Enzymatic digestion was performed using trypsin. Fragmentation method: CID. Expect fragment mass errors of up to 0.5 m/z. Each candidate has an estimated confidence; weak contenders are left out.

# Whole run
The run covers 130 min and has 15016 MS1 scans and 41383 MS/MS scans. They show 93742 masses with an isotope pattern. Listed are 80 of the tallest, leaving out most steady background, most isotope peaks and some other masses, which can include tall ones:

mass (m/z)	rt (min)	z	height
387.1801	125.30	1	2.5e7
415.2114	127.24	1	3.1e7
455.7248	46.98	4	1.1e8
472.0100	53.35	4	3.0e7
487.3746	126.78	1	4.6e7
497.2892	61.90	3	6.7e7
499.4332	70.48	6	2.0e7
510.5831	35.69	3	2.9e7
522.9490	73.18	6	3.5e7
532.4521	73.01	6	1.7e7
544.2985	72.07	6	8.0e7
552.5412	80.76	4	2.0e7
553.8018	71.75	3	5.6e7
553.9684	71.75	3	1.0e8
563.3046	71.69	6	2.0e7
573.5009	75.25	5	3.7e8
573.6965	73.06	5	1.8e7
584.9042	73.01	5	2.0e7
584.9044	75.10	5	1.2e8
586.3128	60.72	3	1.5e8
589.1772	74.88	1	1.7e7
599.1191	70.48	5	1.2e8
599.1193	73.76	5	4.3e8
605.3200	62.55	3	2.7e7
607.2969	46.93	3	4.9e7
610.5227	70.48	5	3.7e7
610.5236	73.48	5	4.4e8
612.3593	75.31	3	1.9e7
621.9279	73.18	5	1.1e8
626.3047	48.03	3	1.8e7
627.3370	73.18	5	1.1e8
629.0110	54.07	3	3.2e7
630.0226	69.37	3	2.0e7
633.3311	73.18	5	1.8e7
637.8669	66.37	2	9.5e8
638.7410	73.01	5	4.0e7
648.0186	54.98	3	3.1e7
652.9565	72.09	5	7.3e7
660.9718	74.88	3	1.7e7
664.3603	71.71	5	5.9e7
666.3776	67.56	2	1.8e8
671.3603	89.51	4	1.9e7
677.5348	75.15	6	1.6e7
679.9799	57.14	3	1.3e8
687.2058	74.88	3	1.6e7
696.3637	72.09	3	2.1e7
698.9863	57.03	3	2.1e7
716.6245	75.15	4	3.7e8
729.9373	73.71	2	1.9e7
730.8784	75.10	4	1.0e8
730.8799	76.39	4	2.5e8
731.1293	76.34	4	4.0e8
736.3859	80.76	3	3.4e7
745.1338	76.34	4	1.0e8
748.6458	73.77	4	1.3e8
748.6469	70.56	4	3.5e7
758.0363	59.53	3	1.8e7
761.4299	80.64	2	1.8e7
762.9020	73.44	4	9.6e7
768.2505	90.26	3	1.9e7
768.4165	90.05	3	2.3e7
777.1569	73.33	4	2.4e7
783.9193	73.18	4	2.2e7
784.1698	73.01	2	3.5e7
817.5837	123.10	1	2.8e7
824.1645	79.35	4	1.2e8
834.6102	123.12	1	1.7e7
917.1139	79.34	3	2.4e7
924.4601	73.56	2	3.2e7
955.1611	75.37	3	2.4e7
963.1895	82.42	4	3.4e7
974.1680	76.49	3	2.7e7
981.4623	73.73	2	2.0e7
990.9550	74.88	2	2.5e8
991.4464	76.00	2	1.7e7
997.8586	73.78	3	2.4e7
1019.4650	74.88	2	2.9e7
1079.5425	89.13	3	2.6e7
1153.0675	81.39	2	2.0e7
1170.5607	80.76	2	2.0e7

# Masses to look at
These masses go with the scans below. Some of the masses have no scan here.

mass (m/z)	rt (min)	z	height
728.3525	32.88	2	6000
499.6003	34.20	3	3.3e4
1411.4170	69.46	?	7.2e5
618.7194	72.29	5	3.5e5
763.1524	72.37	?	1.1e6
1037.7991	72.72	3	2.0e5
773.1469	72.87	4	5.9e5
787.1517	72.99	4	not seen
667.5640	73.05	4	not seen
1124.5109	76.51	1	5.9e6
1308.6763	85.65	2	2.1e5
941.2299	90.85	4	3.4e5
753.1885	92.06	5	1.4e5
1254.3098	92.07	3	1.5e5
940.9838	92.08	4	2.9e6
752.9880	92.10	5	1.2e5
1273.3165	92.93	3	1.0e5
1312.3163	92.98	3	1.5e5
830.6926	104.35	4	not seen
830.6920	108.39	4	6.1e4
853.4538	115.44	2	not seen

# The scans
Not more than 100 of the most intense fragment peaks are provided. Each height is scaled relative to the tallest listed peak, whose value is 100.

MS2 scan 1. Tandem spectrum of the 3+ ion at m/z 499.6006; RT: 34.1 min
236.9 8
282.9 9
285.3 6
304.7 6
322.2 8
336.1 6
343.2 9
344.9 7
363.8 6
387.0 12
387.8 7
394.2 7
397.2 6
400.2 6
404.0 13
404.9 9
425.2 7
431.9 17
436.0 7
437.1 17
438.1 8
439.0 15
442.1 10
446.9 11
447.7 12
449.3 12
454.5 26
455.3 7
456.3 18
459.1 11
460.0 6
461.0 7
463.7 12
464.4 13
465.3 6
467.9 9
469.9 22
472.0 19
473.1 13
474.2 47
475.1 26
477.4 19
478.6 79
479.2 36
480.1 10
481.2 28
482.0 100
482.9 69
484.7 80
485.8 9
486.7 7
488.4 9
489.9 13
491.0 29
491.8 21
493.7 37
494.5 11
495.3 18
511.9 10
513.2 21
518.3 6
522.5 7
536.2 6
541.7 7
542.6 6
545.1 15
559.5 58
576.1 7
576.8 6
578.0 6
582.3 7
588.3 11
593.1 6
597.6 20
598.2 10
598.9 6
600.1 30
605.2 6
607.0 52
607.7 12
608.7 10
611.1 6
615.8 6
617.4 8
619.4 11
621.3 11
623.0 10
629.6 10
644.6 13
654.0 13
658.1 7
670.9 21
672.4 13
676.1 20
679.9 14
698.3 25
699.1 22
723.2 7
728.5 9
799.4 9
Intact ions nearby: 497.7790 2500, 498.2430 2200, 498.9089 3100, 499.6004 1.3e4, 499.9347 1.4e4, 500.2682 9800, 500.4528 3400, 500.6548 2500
Peak assignments:
698.3	y5
449.3	y7(2+)
607.0	y10(2+)
670.9	y11(2+)
513.2	b4
600.1	b5
336.1	b6(2+)
799.4	b7
400.2	b7(2+)
619.4	b10(2+)
Best match: [Carbamidomethyl]-VKEVSAQWDHLK
Confidence: about even
Next best: VK[Carbamidomethyl]EVSAQWDHLK, less likely
Localization is not certain.

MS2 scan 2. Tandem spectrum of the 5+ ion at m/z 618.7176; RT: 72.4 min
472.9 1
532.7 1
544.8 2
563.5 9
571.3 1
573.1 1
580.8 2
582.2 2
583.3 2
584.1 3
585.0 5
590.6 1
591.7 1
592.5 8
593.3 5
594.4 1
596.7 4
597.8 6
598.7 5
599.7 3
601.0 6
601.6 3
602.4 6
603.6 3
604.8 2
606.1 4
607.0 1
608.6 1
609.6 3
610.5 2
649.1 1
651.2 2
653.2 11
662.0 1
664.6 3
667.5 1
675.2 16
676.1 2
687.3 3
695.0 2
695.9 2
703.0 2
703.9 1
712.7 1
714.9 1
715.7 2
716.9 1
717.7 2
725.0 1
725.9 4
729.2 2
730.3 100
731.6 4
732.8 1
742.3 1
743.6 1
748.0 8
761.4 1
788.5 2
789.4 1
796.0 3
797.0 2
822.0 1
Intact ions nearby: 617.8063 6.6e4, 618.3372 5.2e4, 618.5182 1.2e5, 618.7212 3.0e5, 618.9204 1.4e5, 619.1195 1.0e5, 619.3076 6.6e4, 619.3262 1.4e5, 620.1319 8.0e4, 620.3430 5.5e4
Peak assignments: -
Best match: unidentified

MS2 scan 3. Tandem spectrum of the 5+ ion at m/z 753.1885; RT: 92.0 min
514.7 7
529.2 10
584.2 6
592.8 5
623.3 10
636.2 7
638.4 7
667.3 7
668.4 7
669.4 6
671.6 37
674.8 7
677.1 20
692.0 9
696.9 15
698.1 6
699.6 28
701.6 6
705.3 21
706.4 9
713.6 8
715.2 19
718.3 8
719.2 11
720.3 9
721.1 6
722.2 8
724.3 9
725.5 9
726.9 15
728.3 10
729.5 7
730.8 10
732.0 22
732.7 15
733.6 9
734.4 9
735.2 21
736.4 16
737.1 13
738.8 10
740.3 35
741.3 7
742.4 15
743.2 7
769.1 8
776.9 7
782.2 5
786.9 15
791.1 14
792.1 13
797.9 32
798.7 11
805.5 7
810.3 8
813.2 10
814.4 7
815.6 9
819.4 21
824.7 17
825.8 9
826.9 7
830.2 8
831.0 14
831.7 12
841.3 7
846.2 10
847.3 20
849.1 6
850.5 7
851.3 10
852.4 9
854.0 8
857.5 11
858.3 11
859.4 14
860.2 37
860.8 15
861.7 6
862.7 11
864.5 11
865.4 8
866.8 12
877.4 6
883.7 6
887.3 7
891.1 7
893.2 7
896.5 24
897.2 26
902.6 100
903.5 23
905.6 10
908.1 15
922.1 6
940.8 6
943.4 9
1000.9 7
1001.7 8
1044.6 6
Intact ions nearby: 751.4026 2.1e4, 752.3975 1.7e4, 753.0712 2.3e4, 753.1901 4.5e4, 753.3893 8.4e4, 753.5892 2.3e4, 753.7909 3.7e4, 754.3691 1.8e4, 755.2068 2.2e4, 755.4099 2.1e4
Peak assignments:
797.9	y20(3+)
860.2	y22(3+)
902.6	y23(3+)
715.2	b7
943.4	b9
Best match: SSIAELNNNIQSVSDTSSVTFQYLTLLKDMWKK with an M+1 precursor
Confidence: more likely than not
Next best: n/a

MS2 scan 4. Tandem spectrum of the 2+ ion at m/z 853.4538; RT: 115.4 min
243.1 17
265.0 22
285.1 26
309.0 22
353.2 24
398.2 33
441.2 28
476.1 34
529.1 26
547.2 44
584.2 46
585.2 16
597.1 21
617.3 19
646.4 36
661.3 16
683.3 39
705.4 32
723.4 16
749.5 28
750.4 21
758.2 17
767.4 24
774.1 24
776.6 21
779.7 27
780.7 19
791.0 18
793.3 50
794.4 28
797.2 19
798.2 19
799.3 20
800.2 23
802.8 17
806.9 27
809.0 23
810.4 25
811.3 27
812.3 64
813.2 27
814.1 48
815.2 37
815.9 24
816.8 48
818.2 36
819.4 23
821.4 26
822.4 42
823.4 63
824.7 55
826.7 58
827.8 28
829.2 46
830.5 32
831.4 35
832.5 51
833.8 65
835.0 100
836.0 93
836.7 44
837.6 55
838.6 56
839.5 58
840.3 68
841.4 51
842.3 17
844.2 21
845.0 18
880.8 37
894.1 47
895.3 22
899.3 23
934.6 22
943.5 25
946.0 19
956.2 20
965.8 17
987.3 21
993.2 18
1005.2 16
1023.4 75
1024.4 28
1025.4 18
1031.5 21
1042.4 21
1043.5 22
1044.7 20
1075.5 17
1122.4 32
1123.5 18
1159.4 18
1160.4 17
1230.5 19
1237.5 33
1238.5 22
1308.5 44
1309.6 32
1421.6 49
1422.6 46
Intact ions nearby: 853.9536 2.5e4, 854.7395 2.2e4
Peak assignments:
476.1	y4
547.2	y5
646.4	y6
793.3	y7
1023.4	y9
1122.4	y10
1237.5	y11
1308.5	y12
1421.6	y13
285.1	b2
398.2	b3
584.2	b5
683.3	b6
812.3	b7
1159.4	b10
1230.5	b11
243.1	y2-NH3
1042.4	b9-H2O
1043.5	b9-NH3
441.2	a4
585.2	b5 iso1
794.4	y7 iso1
813.2	b7 iso1
1024.4	y9 iso1
1123.5	y10 iso1
1160.4	b10 iso1
1238.5	y11 iso1
1309.6	y12 iso1
1422.6	y13 iso1
Best match: [Carbamidomethyl]-NLLADVETFVADTLK
Confidence: more likely than not
Next best: n/a

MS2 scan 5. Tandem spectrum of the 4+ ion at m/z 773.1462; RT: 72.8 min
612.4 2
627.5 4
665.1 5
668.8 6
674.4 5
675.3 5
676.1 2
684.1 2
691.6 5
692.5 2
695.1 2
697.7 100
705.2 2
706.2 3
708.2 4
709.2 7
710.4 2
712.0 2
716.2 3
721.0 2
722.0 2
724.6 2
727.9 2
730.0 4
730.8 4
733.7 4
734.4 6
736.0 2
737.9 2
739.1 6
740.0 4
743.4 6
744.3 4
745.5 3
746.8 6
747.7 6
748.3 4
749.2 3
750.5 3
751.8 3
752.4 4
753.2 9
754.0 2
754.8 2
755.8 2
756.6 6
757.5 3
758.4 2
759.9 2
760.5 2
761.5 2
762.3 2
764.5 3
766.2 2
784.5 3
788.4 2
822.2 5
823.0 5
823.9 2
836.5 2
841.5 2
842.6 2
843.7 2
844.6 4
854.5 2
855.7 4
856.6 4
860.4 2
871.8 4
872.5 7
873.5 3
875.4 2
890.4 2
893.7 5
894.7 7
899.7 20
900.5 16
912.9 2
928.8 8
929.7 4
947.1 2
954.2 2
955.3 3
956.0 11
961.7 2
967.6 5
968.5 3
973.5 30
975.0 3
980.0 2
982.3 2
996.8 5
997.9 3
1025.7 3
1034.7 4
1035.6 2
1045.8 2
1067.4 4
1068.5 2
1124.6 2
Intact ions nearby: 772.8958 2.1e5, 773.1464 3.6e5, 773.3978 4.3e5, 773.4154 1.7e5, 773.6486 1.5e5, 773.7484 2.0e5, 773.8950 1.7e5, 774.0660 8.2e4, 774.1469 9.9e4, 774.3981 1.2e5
Peak assignments:
899.7	y24(3+)
Best match: TAGYPHVNVTNFTSSWKDGLAFNALIHK with an M+1 precursor
Confidence: about even
Next best: TAGYPHVNVTNFTSSWKDGLAFN[Deamidated]ALIHK, less likely; TAGYPHVN[Deamidated]VTNFTSSWKDGLAFNALIHK, less likely; TAGYPHVNVTN[Deamidated]FTSSWKDGLAFNALIHK, less likely

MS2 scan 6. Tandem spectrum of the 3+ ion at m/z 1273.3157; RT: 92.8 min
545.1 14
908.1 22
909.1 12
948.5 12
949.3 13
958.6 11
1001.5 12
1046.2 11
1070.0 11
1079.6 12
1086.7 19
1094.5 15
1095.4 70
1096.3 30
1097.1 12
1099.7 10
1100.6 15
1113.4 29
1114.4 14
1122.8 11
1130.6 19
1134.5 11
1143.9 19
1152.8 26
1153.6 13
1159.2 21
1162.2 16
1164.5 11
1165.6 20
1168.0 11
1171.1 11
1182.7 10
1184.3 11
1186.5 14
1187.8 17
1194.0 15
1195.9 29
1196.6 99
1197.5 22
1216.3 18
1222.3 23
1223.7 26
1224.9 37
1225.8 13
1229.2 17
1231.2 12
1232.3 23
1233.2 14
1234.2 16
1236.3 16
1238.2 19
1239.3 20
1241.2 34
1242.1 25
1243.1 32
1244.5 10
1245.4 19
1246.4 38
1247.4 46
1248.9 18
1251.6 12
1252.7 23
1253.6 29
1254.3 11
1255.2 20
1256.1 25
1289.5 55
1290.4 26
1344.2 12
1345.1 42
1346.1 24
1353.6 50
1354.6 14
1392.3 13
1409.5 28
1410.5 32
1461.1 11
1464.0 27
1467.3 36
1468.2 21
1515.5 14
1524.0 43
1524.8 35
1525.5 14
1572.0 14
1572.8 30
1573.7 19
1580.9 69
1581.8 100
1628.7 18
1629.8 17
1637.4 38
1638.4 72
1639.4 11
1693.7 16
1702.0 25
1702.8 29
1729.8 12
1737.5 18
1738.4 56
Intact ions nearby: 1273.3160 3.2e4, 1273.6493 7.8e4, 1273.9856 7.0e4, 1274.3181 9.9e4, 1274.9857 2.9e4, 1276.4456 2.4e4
Peak assignments:
948.5	y7
908.1	y14(2+)
1095.4	y18(2+)
1152.8	y19(2+)
1289.5	y22(2+)
1353.6	y23(2+)
1524.0	y26(2+)
1580.9	y27(2+)
1637.4	y28(2+)
1702.0	y29(2+)
1737.5	y30(2+)
545.1	b5
1113.4	b10
1224.9	b32(3+)
1114.4	b10 iso1
Best match: [Carbamidomethyl]-SSIAELNNNIQSVSDTSSVTFQYLTLLKDMWKK
Confidence: about even
Next best: n/a

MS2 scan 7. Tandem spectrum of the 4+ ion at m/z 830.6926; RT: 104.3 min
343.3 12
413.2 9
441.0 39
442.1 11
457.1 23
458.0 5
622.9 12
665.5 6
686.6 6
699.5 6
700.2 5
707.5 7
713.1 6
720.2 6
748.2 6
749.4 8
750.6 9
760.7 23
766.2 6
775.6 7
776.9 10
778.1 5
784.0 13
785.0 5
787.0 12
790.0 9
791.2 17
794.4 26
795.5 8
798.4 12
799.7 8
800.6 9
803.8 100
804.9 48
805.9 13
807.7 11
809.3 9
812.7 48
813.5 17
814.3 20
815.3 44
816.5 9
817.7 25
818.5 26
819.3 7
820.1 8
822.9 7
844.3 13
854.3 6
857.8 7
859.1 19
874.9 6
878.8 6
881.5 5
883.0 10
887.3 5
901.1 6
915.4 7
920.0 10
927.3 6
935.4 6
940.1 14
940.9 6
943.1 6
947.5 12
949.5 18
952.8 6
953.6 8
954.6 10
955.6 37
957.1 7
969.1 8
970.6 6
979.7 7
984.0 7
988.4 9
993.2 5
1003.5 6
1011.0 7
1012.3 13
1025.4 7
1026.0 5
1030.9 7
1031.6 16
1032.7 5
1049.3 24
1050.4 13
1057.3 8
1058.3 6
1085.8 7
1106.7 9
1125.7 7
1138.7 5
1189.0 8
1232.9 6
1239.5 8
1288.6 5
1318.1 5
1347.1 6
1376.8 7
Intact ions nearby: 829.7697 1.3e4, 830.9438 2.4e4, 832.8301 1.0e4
Peak assignments:
457.1	y4
1012.3	y31(3+)
775.6	b17(2+)
957.1	b20(2+)
1049.3	b22(2+)
1106.7	b23(2+)
343.3	y3 or b3
844.3	y8 or b18(2+)
458.0	y4 iso1
Best match: [Carbamidomethyl]-DLGGSAPLAIGLSVALGHLLAIDYTGC[Carbamidomethyl]GINPAR
Confidence: less likely
Next best: DLGGSAPLAIGLSVALGH[Carbamidomethyl]LLAIDYTGC[Carbamidomethyl]GINPAR, less likely
Localization is not certain.

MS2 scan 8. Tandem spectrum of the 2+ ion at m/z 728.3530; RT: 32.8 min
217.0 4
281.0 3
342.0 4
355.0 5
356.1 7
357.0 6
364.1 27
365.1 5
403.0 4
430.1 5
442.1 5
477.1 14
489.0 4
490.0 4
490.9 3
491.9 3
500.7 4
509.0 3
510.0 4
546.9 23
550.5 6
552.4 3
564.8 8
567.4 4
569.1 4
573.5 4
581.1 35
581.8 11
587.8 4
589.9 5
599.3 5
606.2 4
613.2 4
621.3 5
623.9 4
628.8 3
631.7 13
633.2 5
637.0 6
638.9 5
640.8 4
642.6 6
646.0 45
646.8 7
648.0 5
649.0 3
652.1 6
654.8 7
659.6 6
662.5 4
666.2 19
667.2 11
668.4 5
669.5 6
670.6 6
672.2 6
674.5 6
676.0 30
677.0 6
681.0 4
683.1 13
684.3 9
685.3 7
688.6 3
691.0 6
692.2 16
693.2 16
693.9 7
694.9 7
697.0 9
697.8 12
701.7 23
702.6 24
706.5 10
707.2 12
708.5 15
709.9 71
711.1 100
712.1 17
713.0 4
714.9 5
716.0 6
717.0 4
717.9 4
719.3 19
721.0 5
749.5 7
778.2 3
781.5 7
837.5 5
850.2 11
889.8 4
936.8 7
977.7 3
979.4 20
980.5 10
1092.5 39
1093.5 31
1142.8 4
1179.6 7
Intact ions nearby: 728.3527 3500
Peak assignments:
364.1	y3
477.1	y4
606.2	y5
707.2	y6
979.4	b8
1092.5	b9
546.9	b9(2+)
1179.6	b10
719.3	precursor-H2O(2+)
365.1	y3 iso1
980.5	b8 iso1
1093.5	b9 iso1
Best match: [Carbamidomethyl]-VVVHQETEISEE
Confidence: about even
Next best: VVVH[Carbamidomethyl]QETEISEE, less likely
Localization is not certain.

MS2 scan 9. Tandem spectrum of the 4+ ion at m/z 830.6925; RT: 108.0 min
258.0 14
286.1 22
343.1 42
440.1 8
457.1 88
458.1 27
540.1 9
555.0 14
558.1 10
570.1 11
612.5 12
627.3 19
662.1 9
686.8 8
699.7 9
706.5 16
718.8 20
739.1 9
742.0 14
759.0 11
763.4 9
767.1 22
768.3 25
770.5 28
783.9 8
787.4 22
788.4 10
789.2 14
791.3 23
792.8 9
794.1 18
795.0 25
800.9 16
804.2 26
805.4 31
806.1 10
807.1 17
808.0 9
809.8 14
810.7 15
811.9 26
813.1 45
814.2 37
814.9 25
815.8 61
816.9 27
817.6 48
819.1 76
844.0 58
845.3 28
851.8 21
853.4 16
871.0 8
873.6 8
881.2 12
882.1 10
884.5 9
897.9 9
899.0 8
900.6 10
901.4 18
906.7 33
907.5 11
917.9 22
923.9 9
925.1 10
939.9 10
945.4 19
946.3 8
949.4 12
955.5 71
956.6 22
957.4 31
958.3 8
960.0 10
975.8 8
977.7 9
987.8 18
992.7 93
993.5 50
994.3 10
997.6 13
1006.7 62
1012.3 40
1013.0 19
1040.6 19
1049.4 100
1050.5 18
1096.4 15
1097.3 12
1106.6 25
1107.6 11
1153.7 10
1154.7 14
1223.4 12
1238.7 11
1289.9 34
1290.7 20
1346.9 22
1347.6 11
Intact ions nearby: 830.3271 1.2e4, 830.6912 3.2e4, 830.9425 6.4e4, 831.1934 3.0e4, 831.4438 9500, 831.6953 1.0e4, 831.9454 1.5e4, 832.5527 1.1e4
Peak assignments:
457.1	y4
570.1	y5
627.3	y6
787.4	y7
945.4	y9
1223.4	y11
817.6	y15(2+)
1006.7	y19(2+)
1012.3	y31(3+)
286.1	b2
558.1	b6
768.3	b8
844.0	b18(2+)
900.6	b19(2+)
957.4	b20(2+)
992.7	b21(2+)
1049.4	b22(2+)
1106.6	b23(2+)
1238.7	b25(2+)
440.1	y4-NH3
540.1	b6-H2O
258.0	a2
343.1	y3 or b3
458.1	y4 iso1
788.4	y7 iso1
946.3	y9 iso1
Best match: [Carbamidomethyl]-DLGGSAPLAIGLSVALGHLLAIDYTGC[Carbamidomethyl]GINPAR
Confidence: about even
Next best: D[Carbamidomethyl]LGGSAPLAIGLSVALGHLLAIDYTGC[Carbamidomethyl]GINPAR, less likely
Localization is not certain.

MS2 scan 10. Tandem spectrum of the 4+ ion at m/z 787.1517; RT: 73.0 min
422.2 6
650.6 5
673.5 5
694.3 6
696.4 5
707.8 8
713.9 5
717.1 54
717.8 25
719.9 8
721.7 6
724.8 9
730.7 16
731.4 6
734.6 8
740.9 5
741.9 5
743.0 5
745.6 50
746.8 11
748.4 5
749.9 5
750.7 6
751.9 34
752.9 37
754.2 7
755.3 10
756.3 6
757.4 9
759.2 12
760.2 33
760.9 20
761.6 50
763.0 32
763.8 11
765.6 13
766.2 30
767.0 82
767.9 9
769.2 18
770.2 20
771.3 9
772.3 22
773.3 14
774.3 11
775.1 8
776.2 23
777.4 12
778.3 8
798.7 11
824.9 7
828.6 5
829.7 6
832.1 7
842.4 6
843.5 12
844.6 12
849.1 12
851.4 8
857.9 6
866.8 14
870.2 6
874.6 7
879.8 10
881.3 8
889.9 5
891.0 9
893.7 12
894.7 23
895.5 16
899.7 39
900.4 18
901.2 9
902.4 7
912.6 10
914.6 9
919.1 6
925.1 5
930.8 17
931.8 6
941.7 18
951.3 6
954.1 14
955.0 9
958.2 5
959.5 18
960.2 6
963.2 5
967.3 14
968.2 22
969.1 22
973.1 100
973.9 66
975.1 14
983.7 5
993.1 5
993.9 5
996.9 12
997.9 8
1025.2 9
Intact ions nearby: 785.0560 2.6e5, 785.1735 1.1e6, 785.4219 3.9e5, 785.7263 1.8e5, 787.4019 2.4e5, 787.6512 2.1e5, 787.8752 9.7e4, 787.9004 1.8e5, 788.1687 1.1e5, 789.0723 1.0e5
Peak assignments:
842.4	y7
894.7	y16(2+)
968.2	y17(2+)
1025.2	y18(2+)
899.7	y24(3+)
973.1	y26(3+)
Best match: [Carbamidomethyl]-TAGYPHVNVTNFTSSWKDGLAFNALIHK
Confidence: less likely
Next best: TAGYPH[Carbamidomethyl]VNVTNFTSSWKDGLAFNALIHK, less likely
Localization is not certain.

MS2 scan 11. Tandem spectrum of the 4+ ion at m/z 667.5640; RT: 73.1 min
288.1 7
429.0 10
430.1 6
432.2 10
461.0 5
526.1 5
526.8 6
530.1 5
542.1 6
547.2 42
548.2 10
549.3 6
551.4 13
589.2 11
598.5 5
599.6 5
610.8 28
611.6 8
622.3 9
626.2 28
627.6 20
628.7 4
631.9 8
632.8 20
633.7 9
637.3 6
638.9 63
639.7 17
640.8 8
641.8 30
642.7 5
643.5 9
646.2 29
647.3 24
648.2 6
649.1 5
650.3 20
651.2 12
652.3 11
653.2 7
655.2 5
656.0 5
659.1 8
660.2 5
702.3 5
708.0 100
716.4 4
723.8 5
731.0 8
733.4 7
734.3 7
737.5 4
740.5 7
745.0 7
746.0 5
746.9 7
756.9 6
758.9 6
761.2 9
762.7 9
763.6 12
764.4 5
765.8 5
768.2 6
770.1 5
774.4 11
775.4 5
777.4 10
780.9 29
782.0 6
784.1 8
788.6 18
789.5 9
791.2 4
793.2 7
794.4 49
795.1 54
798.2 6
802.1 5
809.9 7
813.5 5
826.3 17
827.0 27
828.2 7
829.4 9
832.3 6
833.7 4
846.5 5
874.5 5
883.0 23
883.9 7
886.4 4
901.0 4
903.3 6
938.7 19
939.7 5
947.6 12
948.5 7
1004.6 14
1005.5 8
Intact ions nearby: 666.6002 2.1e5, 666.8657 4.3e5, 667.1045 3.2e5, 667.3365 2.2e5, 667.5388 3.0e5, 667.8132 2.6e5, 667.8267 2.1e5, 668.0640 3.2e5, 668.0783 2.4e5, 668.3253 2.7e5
Peak assignments:
432.2	y4
547.2	y5
774.4	y7
762.7	y13(2+)
883.0	b15(2+)
589.2	b15(3+)
947.6	b16(2+)
1004.6	b17(2+)
708.0	b18(3+)
548.2	y5 iso1
775.4	y7 iso1
Best match: [Carbamidomethyl]-HQAFMAELASHQGWLENIDAEGR
Confidence: about even
Next best: HQAFMAELASH[Carbamidomethyl]QGWLENIDAEGR, less likely; H[Carbamidomethyl]QAFMAELASHQGWLENIDAEGR, less likely; HQAFM[Carbamidomethyl]AELASHQGWLENIDAEGR, less likely
Localization is not certain.

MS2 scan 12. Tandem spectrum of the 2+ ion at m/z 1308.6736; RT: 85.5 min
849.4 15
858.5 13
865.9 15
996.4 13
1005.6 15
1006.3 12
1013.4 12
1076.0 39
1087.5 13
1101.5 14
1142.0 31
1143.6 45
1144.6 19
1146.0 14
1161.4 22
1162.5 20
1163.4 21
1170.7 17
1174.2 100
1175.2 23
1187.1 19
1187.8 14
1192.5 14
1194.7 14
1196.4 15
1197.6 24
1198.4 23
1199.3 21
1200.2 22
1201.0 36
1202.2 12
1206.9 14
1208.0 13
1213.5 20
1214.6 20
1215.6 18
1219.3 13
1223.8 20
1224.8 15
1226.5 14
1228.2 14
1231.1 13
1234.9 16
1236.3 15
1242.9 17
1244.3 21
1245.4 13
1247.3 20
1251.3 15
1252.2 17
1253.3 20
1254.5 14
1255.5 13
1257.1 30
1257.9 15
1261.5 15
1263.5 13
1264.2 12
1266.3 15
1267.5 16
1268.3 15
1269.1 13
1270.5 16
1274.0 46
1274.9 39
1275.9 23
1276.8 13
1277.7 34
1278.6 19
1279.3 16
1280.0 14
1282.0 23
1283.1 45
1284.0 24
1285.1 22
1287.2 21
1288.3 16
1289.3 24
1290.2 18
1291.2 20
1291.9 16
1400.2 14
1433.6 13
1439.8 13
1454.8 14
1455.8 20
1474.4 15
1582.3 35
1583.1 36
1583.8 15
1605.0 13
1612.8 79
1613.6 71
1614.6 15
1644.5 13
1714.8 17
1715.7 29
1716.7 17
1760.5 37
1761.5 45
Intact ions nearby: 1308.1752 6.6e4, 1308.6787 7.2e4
Peak assignments: -
Best match: not identified

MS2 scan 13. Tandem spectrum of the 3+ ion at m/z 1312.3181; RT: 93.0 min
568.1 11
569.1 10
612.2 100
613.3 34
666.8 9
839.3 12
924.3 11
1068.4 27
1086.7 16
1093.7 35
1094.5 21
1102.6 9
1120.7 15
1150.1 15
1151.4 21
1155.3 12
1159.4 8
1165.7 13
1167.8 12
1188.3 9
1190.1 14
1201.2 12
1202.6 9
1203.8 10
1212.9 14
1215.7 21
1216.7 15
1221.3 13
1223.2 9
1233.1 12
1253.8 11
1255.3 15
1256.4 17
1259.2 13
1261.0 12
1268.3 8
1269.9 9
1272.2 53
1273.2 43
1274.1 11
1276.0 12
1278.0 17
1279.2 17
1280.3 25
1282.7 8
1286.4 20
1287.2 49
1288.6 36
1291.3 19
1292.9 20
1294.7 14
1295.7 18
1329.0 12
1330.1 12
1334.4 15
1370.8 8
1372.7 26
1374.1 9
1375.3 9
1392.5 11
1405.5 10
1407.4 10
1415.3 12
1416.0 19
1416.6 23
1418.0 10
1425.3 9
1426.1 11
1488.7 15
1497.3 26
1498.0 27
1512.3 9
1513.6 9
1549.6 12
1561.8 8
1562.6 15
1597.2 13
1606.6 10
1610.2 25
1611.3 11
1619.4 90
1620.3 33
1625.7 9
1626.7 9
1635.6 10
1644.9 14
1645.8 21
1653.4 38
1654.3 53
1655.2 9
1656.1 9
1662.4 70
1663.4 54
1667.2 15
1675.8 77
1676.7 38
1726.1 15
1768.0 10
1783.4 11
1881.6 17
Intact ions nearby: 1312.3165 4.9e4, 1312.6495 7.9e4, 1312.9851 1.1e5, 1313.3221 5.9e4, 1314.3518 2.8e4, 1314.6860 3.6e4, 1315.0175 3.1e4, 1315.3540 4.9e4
Peak assignments:
612.2	y5
1068.4	y9
1167.8	y10
1625.7	y14
1093.7	y18(2+)
1151.4	y19(2+)
1215.7	y20(2+)
1272.2	y21(2+)
1329.0	y22(2+)
1416.0	y24(2+)
1497.3	y25(2+)
1561.8	y26(2+)
1675.8	y28(2+)
1392.5	b12
1269.9	b21(2+)
1334.4	b22(2+)
1662.4	b28(2+)
1653.4	b28-H2O(2+)
613.3	y5 iso1
1626.7	y14 iso1
Best match: ENENVINEYSSILEDQRLYIDETVNDNIPLNLR
Confidence: almost certain
Next best: n/a

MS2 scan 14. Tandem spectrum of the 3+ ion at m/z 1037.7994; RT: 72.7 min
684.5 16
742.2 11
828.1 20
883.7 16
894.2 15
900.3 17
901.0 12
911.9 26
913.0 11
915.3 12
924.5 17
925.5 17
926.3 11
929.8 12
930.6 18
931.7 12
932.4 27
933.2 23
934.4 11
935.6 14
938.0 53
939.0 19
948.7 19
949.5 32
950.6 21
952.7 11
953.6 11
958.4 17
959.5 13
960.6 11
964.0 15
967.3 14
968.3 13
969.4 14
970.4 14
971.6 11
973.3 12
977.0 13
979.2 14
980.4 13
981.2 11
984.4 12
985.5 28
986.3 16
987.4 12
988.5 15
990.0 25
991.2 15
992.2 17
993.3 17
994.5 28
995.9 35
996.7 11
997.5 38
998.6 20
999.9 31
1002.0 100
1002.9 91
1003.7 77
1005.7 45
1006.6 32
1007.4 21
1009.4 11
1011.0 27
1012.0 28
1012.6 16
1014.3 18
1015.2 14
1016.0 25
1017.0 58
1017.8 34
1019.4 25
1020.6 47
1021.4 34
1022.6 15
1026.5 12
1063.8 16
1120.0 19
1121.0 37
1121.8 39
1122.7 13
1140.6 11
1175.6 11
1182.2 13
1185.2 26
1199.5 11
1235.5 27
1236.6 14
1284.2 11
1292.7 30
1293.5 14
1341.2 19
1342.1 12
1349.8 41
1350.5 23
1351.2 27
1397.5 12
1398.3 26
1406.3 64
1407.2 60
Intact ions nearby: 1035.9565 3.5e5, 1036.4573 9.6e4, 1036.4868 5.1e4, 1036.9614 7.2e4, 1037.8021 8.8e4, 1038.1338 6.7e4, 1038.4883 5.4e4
Peak assignments:
1026.5	y8
828.1	y14(2+)
949.5	y16(2+)
1121.0	y19(2+)
1185.2	y20(2+)
1235.5	y21(2+)
1292.7	y22(2+)
Best match: LWLDNTENDLN[Deamidated]QGDDHGFSPLHWAC[Carbamidomethyl]R
Confidence: less likely
Next best: LWLDNTENDLNQGDDHGFSPLHWAC[Carbamidomethyl]R with an M+1 precursor, less likely; LWLDNTENDLNQ[Deamidated]GDDHGFSPLHWAC[Carbamidomethyl]R, less likely; LWLDNTEN[Deamidated]DLNQGDDHGFSPLHWAC[Carbamidomethyl]R, less likely

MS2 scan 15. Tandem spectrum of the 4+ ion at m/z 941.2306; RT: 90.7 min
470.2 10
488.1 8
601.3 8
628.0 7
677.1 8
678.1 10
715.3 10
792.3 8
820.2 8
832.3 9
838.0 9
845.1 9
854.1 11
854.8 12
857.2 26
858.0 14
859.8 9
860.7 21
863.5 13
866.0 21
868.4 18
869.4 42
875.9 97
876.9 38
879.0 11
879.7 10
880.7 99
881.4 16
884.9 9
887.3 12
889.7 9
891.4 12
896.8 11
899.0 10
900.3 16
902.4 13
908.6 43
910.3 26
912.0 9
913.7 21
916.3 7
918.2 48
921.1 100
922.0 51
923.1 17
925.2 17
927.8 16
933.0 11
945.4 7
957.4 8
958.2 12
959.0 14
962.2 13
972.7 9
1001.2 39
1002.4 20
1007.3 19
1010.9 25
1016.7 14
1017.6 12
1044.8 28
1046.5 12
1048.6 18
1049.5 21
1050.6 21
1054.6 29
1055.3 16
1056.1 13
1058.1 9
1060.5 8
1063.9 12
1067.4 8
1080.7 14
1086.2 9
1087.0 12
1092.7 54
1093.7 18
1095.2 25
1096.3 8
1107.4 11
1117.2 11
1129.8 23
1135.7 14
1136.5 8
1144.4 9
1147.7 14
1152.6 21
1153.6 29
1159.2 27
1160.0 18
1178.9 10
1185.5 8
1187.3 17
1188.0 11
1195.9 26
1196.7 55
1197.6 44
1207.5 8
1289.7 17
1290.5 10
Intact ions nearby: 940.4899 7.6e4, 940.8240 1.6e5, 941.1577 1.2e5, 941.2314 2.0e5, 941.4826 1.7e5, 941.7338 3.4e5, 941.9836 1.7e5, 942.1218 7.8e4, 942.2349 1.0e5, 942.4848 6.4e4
Peak assignments:
908.6	y14(2+)
1196.7	y20(2+)
1289.7	y22(2+)
1092.7	y28(3+)
488.1	b5
601.3	b6
715.3	b7
880.7	b17(2+)
470.2	b5-H2O
Best match: SSIAELNNNIQSVSDTSSVTFQ[Deamidated]YLTLLKDMWKK
Confidence: less likely
Next best: SSIAELNNNIQ[Deamidated]SVSDTSSVTFQYLTLLKDMWKK, less likely; SSIAELNNN[Deamidated]IQSVSDTSSVTFQYLTLLKDMWKK, less likely; SSIAELNN[Deamidated]NIQSVSDTSSVTFQYLTLLKDMWKK, less likely
Localization is not certain.

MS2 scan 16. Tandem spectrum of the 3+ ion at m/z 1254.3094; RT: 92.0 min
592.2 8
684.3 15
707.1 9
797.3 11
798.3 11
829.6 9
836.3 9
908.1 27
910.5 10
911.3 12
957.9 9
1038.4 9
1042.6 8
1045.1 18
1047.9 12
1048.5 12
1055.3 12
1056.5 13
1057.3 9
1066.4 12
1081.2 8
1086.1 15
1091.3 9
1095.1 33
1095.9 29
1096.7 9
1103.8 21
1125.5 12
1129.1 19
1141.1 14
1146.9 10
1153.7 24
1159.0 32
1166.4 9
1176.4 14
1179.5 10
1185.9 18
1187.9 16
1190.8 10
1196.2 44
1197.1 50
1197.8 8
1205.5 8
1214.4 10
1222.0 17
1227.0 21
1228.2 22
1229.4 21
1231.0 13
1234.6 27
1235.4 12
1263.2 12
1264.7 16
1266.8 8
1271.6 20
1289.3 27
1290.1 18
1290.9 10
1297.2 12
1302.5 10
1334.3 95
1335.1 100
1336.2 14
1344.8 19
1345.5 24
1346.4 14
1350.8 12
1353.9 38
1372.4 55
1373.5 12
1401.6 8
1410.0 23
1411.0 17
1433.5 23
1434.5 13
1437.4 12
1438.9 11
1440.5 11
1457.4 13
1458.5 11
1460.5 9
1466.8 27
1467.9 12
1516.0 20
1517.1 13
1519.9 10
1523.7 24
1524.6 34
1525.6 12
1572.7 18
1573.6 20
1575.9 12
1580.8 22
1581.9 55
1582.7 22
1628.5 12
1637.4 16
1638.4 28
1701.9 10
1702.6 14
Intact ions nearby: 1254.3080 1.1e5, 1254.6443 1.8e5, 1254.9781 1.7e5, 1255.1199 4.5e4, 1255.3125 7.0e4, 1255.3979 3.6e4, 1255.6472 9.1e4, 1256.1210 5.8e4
Peak assignments:
592.2	y4
1438.9	y11
1095.1	y18(2+)
1196.2	y20(2+)
1289.3	y22(2+)
1410.0	y24(2+)
1466.8	y25(2+)
1523.7	y26(2+)
1580.8	y27(2+)
1637.4	y28(2+)
1701.9	y29(2+)
1159.0	y30(3+)
1056.5	b10
1271.6	b12
1572.7	b15
1350.8	b25(2+)
1057.3	b10 iso1
1573.6	b15 iso1
Best match: SSIAELNNNIQSVSDTSSVTFQYLTLLKDMWKK
Confidence: almost certain
Next best: n/a

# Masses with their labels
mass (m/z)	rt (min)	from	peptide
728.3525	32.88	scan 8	[Carbamidomethyl]-VVVHQETEISEE (uncertain)
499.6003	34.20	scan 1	[Carbamidomethyl]-VKEVSAQWDHLK (only a guess)
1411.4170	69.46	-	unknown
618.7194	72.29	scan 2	unknown
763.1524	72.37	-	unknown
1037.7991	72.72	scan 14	LWLDNTENDLN[Deamidated]QGDDHGFSPLHWAC[Carbamidomethyl]R (modification uncertain)
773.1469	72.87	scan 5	TAGYPHVNVTNFTSSWKDGLAFNALIHK with an M+1 precursor (only a guess)
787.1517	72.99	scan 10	[Carbamidomethyl]-TAGYPHVNVTNFTSSWKDGLAFNALIHK (only a guess)
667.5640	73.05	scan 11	[Carbamidomethyl]-HQAFMAELASHQGWLENIDAEGR (uncertain)
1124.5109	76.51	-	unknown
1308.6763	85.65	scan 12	unknown
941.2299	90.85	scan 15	SSIAELNNNIQSVSDTSSVTFQ[Deamidated]YLTLLKDMWKK (only a guess)
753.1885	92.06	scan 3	SSIAELNNNIQSVSDTSSVTFQYLTLLKDMWKK with an M+1 precursor (uncertain)
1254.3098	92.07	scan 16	SSIAELNNNIQSVSDTSSVTFQYLTLLKDMWKK
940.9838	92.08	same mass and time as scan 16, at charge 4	SSIAELNNNIQSVSDTSSVTFQYLTLLKDMWKK
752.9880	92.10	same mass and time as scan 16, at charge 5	SSIAELNNNIQSVSDTSSVTFQYLTLLKDMWKK
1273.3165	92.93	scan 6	[Carbamidomethyl]-SSIAELNNNIQSVSDTSSVTFQYLTLLKDMWKK (uncertain)
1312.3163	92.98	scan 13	ENENVINEYSSILEDQRLYIDETVNDNIPLNLR
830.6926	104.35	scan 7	[Carbamidomethyl]-DLGGSAPLAIGLSVALGHLLAIDYTGC[Carbamidomethyl]GINPAR (only a guess)
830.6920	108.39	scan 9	[Carbamidomethyl]-DLGGSAPLAIGLSVALGHLLAIDYTGC[Carbamidomethyl]GINPAR (only a guess)
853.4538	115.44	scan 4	[Carbamidomethyl]-NLLADVETFVADTLK (uncertain)